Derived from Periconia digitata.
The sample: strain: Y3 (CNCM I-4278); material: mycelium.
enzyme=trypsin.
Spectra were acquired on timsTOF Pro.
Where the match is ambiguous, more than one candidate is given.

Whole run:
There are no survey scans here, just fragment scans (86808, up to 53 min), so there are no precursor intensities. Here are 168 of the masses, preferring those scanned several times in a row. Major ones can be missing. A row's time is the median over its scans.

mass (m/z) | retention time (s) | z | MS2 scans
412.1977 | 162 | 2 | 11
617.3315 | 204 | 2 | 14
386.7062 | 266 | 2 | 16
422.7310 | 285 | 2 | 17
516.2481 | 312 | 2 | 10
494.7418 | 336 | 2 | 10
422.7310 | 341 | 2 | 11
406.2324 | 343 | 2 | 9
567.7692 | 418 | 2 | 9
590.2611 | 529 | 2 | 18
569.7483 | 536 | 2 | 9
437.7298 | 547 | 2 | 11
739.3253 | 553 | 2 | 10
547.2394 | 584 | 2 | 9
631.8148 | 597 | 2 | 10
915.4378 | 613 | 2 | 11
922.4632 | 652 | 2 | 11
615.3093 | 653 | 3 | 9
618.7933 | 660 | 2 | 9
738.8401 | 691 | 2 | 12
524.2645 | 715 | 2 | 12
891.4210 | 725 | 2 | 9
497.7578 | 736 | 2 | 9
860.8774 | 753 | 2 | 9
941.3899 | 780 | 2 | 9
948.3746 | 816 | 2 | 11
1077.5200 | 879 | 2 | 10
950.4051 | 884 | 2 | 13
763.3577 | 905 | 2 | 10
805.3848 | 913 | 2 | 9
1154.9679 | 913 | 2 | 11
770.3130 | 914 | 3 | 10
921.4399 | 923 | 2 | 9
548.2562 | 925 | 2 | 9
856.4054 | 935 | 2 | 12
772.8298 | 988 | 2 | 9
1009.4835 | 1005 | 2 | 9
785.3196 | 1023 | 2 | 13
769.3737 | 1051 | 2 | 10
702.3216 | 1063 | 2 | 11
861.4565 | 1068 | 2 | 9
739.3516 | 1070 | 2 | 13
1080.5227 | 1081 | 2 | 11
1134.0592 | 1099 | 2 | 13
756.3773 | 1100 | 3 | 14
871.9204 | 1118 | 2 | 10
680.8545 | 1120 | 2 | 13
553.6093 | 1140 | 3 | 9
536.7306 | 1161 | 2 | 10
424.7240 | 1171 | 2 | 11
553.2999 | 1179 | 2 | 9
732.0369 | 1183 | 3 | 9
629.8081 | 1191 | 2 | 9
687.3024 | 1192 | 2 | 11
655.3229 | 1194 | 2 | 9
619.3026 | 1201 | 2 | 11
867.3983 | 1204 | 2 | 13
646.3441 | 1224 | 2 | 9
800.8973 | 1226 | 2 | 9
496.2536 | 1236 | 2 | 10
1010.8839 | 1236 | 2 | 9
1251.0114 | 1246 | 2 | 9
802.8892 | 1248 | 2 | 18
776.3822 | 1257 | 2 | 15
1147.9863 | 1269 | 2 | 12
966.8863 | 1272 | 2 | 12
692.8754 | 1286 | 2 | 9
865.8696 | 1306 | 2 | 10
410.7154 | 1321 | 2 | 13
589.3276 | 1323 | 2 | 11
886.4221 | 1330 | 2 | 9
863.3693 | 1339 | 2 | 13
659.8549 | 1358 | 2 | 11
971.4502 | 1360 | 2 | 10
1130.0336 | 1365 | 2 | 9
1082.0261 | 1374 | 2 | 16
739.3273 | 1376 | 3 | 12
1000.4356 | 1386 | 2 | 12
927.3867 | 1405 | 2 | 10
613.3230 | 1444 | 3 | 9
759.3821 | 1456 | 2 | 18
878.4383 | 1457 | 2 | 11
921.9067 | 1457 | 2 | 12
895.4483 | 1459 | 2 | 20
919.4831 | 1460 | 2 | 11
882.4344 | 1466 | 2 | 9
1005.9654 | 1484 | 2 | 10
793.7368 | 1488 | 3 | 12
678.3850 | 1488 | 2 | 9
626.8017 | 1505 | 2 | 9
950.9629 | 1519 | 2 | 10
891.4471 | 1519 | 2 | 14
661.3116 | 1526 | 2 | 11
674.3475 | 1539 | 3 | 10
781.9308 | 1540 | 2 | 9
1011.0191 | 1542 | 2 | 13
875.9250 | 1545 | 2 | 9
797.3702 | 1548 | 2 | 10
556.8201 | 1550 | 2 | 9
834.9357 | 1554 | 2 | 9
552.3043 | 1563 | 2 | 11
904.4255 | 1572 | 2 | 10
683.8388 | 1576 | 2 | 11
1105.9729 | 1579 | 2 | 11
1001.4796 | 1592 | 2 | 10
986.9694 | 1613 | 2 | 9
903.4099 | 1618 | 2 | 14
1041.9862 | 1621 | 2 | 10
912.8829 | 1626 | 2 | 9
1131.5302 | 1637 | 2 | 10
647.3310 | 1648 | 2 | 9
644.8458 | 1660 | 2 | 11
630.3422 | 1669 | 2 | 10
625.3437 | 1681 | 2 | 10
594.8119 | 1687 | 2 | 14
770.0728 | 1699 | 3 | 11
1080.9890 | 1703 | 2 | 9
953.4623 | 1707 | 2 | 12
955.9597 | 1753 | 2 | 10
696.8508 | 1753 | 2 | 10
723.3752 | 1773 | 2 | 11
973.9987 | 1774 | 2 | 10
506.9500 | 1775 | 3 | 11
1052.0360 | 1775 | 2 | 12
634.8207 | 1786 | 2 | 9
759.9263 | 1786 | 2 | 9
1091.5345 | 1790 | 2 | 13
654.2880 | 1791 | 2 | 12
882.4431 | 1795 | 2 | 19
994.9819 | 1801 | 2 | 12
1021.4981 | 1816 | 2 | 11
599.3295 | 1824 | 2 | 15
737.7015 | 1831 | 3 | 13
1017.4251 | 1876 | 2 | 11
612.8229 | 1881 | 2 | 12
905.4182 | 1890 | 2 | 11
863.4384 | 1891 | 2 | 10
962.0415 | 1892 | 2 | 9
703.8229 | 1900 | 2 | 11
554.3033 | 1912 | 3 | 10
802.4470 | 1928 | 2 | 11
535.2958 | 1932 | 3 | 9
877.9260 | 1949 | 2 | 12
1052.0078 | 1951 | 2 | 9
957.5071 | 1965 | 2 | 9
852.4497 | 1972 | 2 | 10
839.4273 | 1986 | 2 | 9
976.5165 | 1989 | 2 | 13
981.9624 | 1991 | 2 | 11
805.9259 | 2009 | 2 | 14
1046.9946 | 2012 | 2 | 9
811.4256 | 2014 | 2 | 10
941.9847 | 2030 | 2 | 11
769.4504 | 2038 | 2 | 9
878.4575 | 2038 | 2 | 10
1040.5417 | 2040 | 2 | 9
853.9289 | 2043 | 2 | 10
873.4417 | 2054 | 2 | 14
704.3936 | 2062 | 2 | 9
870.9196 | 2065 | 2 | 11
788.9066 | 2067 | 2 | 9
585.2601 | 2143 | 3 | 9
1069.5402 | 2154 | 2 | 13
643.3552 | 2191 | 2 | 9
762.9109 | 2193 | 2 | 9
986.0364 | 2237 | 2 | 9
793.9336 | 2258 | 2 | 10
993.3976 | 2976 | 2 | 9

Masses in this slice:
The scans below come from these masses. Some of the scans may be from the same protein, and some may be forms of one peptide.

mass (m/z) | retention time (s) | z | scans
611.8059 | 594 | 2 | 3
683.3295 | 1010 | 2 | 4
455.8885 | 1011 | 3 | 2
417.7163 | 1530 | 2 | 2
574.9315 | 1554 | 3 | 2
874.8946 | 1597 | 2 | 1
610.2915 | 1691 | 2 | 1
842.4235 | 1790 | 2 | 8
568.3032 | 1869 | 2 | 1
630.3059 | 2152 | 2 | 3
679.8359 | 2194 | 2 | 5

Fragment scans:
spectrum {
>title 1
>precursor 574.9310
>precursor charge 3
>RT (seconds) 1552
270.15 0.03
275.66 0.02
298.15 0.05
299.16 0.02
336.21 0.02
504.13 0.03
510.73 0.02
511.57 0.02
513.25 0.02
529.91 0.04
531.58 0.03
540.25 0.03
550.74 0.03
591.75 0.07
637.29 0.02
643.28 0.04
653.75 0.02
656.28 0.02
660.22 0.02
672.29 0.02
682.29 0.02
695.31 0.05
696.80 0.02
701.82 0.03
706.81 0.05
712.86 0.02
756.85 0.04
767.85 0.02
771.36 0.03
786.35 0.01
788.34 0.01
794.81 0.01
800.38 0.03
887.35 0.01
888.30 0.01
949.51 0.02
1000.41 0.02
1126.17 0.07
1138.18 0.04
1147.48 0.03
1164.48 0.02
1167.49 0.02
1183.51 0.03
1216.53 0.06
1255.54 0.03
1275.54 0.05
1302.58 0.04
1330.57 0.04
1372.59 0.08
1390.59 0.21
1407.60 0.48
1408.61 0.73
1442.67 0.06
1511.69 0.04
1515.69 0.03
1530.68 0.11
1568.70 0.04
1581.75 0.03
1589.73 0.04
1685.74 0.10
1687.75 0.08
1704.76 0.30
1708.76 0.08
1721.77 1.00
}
Peptide candidates: no reliable match

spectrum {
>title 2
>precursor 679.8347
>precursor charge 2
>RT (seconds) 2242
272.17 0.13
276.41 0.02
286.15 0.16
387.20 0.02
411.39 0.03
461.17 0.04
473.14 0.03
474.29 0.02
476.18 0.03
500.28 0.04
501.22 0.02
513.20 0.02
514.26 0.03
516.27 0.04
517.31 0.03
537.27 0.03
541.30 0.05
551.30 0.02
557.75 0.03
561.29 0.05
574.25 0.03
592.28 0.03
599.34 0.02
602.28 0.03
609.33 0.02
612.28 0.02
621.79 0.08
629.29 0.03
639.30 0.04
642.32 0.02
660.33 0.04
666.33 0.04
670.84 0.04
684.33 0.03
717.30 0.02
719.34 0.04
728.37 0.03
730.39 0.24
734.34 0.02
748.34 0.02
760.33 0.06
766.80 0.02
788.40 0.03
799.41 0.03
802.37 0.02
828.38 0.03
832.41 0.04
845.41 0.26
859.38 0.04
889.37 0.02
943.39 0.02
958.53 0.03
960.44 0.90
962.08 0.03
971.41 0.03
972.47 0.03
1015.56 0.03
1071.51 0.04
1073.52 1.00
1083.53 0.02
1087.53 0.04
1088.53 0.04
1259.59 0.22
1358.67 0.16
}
Peptide candidates:
- VWLDDMVLDPR: 99%
Interpreted peaks:
| m/z | ion |
|---|---|
| 272.17 | y2 |
| 286.15 | b2 |
| 387.20 | y3 |
| 461.17 | int. DDMV |
| 500.28 | y4 |
| 514.26 | b4 |
| 537.27 | y9++ |
| 599.34 | y5 |
| 621.79 | y10-NH3++ |
| 629.29 | b5 |
| 670.84 | precursor-H2O++ |
| 730.39 | y6 |
| 760.33 | b6 |
| 828.38 | y7-NH3 |
| 845.41 | y7 |
| 859.38 | b7 |
| 943.39 | y8-NH3 |
| 960.44 | y8 |
| 972.47 | b8 |
| 1073.52 | y9 |
| 1259.59 | y10 |
| 1358.67 | precursor |

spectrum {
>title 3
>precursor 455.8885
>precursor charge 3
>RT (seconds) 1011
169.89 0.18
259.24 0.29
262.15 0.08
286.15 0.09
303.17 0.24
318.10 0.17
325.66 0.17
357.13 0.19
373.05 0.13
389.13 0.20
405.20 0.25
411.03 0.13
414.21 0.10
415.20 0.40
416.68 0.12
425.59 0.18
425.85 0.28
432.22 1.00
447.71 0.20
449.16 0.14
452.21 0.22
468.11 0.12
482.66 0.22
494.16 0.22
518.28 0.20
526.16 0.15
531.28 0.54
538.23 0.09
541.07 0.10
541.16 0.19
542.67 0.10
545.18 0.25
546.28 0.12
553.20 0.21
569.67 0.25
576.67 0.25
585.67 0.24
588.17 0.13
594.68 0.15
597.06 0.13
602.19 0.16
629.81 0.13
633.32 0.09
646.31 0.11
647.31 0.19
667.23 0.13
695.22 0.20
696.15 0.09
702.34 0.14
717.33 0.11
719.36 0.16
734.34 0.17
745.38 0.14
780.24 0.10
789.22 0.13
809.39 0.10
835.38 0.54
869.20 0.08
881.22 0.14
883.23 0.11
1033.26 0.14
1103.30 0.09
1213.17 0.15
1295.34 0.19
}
Peptide candidates:
- KFELDSDVEQR: 99%
Interpreted peaks:
| m/z | ion |
|---|---|
| 286.15 | y2-NH3 |
| 303.17 | y2 |
| 405.20 | b3 |
| 414.21 | y3-H2O |
| 415.20 | y3-NH3 |
| 432.22 | y3 |
| 518.28 | b4 |
| 531.28 | y4 |
| 633.32 | b5 |
| 646.31 | y5 |
| 702.34 | b6-H2O |
| 835.38 | b7 |

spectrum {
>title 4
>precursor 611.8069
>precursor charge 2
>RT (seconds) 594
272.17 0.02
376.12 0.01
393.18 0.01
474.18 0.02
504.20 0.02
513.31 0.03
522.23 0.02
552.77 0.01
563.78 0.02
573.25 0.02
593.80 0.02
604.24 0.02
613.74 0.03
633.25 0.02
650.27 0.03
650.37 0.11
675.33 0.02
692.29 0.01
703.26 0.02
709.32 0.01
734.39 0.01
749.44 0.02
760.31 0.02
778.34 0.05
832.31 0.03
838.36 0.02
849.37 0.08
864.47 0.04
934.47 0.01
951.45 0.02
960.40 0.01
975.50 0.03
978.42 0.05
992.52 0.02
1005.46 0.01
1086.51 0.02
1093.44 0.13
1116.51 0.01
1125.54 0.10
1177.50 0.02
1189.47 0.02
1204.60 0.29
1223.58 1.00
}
Peptide candidates:
- ETQDVHQLPR: 90%
Interpreted peaks:
| m/z | ion |
|---|---|
| 272.17 | y2 |
| 474.18 | b4 |
| 513.31 | y4 |
| 573.25 | b5 |
| 650.37 | y5 |
| 692.29 | b6-H2O |
| 749.44 | y6 |
| 838.36 | b7 |
| 864.47 | y7 |
| 951.45 | b8 |
| 975.50 | y8-NH3 |
| 992.52 | y8 |
Probably mixed in: MDEAQQEMDK (2+), giving y3 393.18, y5 650.27, y6 778.34, b7 832.31, y7 849.37, y8 978.42, y9 1093.44

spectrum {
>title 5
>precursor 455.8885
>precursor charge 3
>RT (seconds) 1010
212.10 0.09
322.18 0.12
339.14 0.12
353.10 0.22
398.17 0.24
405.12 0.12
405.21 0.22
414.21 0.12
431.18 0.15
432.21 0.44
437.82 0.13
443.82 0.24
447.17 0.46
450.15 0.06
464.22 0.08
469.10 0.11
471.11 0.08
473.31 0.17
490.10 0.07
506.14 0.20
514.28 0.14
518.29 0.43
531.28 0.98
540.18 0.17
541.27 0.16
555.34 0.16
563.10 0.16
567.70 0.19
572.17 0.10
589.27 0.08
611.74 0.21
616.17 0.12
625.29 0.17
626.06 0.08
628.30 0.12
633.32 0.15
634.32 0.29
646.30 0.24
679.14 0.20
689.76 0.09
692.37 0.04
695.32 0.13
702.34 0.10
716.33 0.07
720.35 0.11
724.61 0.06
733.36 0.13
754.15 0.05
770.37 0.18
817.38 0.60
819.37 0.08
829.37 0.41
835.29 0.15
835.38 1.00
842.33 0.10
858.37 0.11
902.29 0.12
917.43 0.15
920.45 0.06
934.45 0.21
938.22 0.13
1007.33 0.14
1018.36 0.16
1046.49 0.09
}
Same precursor as scan 3 and at about the same time. The peaks in common include that scan's b3, b4, b5, b7, y3, y4 and y5.
Peptide candidates:
- KFELDSDVEQR: 99%
Interpreted peaks:
| m/z | ion |
|---|---|
| 405.21 | b3 |
| 414.21 | y3-H2O |
| 432.21 | y3 |
| 518.29 | b4 |
| 531.28 | y4 |
| 628.30 | y5-H2O |
| 633.32 | b5 |
| 646.30 | y5 |
| 702.34 | b6-H2O |
| 716.33 | y6-NH3 |
| 720.35 | b6 |
| 817.38 | b7-H2O |
| 835.38 | b7 |
| 917.43 | b8-NH3 |
| 934.45 | b8 |

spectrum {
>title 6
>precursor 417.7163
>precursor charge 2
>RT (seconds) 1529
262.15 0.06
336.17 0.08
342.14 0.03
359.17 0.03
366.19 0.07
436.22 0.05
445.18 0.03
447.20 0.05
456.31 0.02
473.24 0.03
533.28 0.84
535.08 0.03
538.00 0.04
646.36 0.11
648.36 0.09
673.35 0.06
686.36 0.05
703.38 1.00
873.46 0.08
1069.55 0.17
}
Peptide candidates:
- MGLPNFR: 99%
Interpreted peaks:
| m/z | ion |
|---|---|
| 436.22 | y3 |
| 533.28 | y4 |
| 646.36 | y5 |
| 686.36 | y6-NH3 |
| 703.38 | y6 |

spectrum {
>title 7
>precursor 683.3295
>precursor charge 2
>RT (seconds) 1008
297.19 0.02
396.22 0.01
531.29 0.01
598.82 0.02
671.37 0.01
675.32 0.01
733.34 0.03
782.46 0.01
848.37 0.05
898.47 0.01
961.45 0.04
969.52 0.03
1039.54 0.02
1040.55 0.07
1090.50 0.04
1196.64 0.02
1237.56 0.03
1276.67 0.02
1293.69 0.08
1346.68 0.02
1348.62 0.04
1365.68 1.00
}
Peptide candidates:
- KFELDSDVEQR: 90%
Interpreted peaks:
| m/z | ion |
|---|---|
| 531.29 | y4 |
| 733.34 | y6 |
| 848.37 | y7 |
| 961.45 | y8 |
| 1090.50 | y9 |
| 1237.56 | y10 |

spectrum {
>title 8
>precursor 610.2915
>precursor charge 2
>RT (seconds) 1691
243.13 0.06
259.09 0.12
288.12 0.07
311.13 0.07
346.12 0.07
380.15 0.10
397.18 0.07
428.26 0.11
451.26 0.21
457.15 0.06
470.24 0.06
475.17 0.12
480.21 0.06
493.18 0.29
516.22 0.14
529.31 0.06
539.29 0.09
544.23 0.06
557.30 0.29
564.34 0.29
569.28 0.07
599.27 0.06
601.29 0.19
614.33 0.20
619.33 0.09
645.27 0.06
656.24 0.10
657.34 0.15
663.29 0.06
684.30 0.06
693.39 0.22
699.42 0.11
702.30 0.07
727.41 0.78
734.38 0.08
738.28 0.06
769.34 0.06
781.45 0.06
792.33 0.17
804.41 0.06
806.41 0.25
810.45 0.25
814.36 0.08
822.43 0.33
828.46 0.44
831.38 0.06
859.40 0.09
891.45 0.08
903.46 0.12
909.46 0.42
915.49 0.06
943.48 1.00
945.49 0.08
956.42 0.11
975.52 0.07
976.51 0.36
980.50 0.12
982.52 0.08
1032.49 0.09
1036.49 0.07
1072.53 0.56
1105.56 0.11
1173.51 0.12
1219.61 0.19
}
Peptide candidates:
- KLWEGLTDEE: 99%
Interpreted peaks:
| m/z | ion |
|---|---|
| 346.12 | int. TDE |
| 428.26 | b3 |
| 475.17 | y4-H2O |
| 493.18 | y4 |
| 529.31 | a4 |
| 539.29 | b4-H2O |
| 557.30 | b4 |
| 601.29 | precursor-H2O++ |
| 614.33 | b5 |
| 645.27 | y6-H2O |
| 663.29 | y6 |
| 699.42 | a6 |
| 727.41 | b6 |
| 792.33 | y7 |
| 810.45 | b7-H2O |
| 828.46 | b7 |
| 915.49 | a8 |
| 943.48 | b8 |
| 1072.53 | b9 |

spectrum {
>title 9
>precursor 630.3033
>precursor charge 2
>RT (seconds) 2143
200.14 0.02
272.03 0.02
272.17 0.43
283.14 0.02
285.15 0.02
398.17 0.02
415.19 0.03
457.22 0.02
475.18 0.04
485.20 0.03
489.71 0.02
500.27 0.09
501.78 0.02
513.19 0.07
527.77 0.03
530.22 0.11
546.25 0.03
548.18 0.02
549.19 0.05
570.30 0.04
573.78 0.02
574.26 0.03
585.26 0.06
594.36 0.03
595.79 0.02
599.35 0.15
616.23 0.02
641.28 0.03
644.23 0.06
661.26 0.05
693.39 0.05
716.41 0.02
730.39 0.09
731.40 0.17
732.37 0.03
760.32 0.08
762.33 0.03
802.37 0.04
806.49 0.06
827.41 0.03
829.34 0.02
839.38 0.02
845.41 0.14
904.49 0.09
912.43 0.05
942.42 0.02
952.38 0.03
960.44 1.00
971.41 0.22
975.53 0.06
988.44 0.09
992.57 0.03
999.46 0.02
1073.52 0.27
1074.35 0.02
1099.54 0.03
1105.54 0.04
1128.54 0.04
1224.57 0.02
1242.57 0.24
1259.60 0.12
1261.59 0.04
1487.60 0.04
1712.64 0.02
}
Against scan 2, this peptide measures about 99.06 Da lighter. The peaks in common include scan 2's y2, y4, y5, y6, y7, y8 and y9. Shifted by that mass: scan 2's b4 to 415.19 (b3 here), b6 to 661.26 (b5 here), b7 to 760.32 (b6 here).
Peptide candidates:
- WLDDMVLDPR: 99%
Interpreted peaks:
| m/z | ion |
|---|---|
| 272.17 | y2 |
| 415.19 | b3 |
| 475.18 | int. LDDM |
| 500.27 | y4 |
| 530.22 | b4 |
| 599.35 | y5 |
| 661.26 | b5 |
| 730.39 | y6 |
| 760.32 | b6 |
| 827.41 | y7-H2O |
| 845.41 | y7 |
| 942.42 | y8-H2O |
| 960.44 | y8 |
| 988.44 | b8 |
| 1073.52 | y9 |
| 1259.60 | precursor |

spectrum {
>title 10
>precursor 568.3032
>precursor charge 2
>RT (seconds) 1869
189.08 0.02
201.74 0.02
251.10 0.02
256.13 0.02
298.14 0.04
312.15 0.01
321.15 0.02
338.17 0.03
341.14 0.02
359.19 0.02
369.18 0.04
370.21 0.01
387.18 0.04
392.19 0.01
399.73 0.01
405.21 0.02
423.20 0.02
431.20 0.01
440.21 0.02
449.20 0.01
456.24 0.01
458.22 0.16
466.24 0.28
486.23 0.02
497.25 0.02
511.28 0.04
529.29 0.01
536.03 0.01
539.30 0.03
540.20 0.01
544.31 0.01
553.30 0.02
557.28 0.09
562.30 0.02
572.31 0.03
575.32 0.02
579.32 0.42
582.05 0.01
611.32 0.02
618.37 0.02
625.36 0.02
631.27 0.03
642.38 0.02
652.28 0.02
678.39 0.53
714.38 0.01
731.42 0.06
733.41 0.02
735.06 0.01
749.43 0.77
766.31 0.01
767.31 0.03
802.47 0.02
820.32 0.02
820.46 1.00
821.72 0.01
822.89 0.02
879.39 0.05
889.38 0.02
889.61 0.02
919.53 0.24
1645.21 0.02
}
Peptide candidates:
- DTVAAVLGAYR: 99%
Interpreted peaks:
| m/z | ion |
|---|---|
| 189.08 | a2 |
| 298.14 | b3-H2O |
| 321.15 | y2-NH3 |
| 338.17 | y2 |
| 359.19 | a4 |
| 369.18 | b4-H2O |
| 387.18 | b4 |
| 392.19 | y3-NH3 |
| 440.21 | b5-H2O |
| 449.20 | y4-NH3 |
| 458.22 | b5 |
| 466.24 | y4 |
| 529.29 | a6 |
| 557.28 | b6 |
| 562.30 | y5-NH3 |
| 579.32 | y5 |
| 678.39 | y6 |
| 749.43 | y7 |
| 820.46 | y8 |
| 919.53 | y9 |

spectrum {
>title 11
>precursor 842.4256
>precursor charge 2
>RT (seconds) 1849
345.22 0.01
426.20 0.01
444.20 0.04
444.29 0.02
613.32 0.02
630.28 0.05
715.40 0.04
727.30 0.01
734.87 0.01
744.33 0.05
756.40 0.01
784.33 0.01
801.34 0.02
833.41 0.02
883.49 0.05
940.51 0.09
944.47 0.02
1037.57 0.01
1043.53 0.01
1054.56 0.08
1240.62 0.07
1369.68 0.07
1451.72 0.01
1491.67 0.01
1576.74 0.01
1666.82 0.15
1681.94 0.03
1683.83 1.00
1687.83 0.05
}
Peptide candidates:
- SGAVEWNGPAGDVVIGR: 99%
Interpreted peaks:
| m/z | ion |
|---|---|
| 345.22 | y3 |
| 426.20 | b5-H2O |
| 444.20 | b5 |
| 444.29 | y4 |
| 630.28 | b6 |
| 715.40 | y7 |
| 727.30 | b7-NH3 |
| 734.87 | y14++ |
| 744.33 | b7 |
| 784.33 | b8-NH3 |
| 801.34 | b8 |
| 833.41 | precursor-H2O++ |
| 883.49 | y9 |
| 940.51 | y10 |
| 1054.56 | y11 |
| 1240.62 | y12 |
| 1369.68 | y13 |
| 1451.72 | y14-NH3 |
| 1683.83 | precursor |

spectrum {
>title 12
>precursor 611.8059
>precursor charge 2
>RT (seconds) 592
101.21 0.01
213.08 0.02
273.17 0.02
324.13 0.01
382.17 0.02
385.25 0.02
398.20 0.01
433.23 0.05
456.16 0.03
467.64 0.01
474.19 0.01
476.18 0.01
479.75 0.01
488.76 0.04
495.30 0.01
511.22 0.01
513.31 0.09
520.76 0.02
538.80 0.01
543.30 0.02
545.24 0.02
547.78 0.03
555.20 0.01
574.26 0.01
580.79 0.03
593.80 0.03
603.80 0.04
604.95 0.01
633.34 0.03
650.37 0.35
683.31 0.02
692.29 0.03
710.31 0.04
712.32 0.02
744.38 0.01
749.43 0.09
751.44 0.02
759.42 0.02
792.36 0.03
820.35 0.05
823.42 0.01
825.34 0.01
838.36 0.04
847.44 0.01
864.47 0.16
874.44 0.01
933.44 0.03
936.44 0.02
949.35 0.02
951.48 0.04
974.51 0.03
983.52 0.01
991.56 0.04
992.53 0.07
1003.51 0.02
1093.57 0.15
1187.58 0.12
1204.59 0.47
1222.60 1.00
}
The same precursor as scan 4 and at about the same time. Recurring here: scan 4's b4, b7, y4, y5, y6, y7 and y8.
Peptide candidates:
- ETQDVHQLPR: 99%
Interpreted peaks:
| m/z | ion |
|---|---|
| 213.08 | b2-H2O |
| 385.25 | y3 |
| 456.16 | b4-H2O |
| 474.19 | b4 |
| 495.30 | y4-H2O |
| 513.31 | y4 |
| 633.34 | y5-NH3 |
| 650.37 | y5 |
| 692.29 | b6-H2O |
| 710.31 | b6 |
| 749.43 | y6 |
| 820.35 | b7-H2O |
| 838.36 | b7 |
| 847.44 | y7-NH3 |
| 864.47 | y7 |
| 933.44 | b8-H2O |
| 974.51 | y8-H2O |
| 992.53 | y8 |
| 1093.57 | y9 |
| 1222.60 | precursor |

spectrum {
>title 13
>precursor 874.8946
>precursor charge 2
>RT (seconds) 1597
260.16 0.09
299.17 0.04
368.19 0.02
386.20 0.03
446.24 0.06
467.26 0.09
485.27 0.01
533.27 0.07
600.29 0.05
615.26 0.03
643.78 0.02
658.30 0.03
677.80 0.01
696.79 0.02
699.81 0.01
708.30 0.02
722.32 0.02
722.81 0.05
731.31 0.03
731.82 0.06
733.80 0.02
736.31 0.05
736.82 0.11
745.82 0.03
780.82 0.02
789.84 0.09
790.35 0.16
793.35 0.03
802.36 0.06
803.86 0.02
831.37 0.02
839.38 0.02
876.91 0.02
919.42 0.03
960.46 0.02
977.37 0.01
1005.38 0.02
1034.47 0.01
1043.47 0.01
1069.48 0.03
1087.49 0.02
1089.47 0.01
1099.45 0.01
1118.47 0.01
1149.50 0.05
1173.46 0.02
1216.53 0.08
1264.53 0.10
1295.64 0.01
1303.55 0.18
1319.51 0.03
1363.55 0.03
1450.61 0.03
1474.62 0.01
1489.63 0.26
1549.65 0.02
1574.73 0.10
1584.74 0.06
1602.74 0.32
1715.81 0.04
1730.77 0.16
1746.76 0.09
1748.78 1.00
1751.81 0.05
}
Peptide candidates:
- AVQSVDDDKEESWLQ: 99%
Interpreted peaks:
| m/z | ion |
|---|---|
| 260.16 | y2 |
| 299.17 | b3 |
| 368.19 | b4-H2O |
| 386.20 | b4 |
| 446.24 | y3 |
| 467.26 | b5-H2O |
| 485.27 | b5 |
| 533.27 | y4 |
| 600.29 | b6 |
| 643.78 | b12-NH3++ |
| 736.31 | b13-H2O++ |
| 736.82 | b13-NH3++ |
| 780.82 | y13-H2O++ |
| 789.84 | y13++ |
| 790.35 | y13++ iso1 |
| 793.35 | b14-NH3++ |
| 839.38 | y14++ |
| 1034.47 | y8 |
| 1069.48 | b10-H2O |
| 1087.49 | b10 |
| 1149.50 | y9 |
| 1216.53 | b11 |
| 1264.53 | y10 |
| 1303.55 | b12 |
| 1450.61 | y12 |
| 1489.63 | b13 |
| 1574.73 | a14 |
| 1584.74 | b14-H2O |
| 1602.74 | b14 |
| 1748.78 | precursor |

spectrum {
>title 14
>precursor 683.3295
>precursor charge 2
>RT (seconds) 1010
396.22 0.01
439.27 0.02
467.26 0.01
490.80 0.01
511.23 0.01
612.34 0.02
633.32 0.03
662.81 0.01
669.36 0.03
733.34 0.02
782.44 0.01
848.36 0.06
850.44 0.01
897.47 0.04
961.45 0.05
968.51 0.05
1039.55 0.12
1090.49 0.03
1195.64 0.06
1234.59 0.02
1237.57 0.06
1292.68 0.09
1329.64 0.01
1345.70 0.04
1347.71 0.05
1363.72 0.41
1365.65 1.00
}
The same precursor as scan 7 and at about the same time. The peaks in common include that scan's y6, y7, y8, y9 and y10.
Peptide candidates:
- KFELDSDVEQR: 90%
Interpreted peaks:
| m/z | ion |
|---|---|
| 633.32 | b5 |
| 733.34 | y6 |
| 848.36 | y7 |
| 961.45 | y8 |
| 1090.49 | y9 |
| 1237.57 | y10 |
| 1365.65 | precursor |

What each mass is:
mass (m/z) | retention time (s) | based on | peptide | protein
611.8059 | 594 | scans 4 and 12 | ETQDVHQLPR | Mitochondrial import inner membrane translocase subunit TIM54 (A0A9W4XDX6)
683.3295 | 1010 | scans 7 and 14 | KFELDSDVEQR | Mitochondrial import inner membrane translocase subunit TIM54 (A0A9W4XDX6)
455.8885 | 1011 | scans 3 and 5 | KFELDSDVEQR | Mitochondrial import inner membrane translocase subunit TIM54 (A0A9W4XDX6)
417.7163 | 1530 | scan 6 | MGLPNFR | Mitochondrial import inner membrane translocase subunit TIM54 (A0A9W4XDX6)
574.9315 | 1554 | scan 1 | unknown | -
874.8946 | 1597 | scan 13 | AVQSVDDDKEESWLQ | Mitochondrial import inner membrane translocase subunit TIM54 (A0A9W4XDX6)
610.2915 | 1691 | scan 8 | KLWEGLTDEE | Mitochondrial import inner membrane translocase subunit TIM54 (A0A9W4XDX6)
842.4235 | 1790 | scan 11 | SGAVEWNGPAGDVVIGR | Mitochondrial import inner membrane translocase subunit TIM54 (A0A9W4XDX6)
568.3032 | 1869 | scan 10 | DTVAAVLGAYR | Mitochondrial import inner membrane translocase subunit TIM54 (A0A9W4XDX6)
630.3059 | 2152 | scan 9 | WLDDMVLDPR | Mitochondrial import inner membrane translocase subunit TIM54 (A0A9W4XDX6)
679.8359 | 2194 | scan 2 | VWLDDMVLDPR | Mitochondrial import inner membrane translocase subunit TIM54 (A0A9W4XDX6)

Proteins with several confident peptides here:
- Scans 2, 3, 4, 5, 6, 7, 8, 9, 10, 11, 12, 13 and 14: 9 peptides of Mitochondrial import inner membrane translocase subunit TIM54 (PDIGIT_LOCUS1197, A0A9W4XDX6). These scans cover residues 32-38, 84-93, 178-194, 337-347, 391-401, 408-433 and 442-451 of its 451 residues.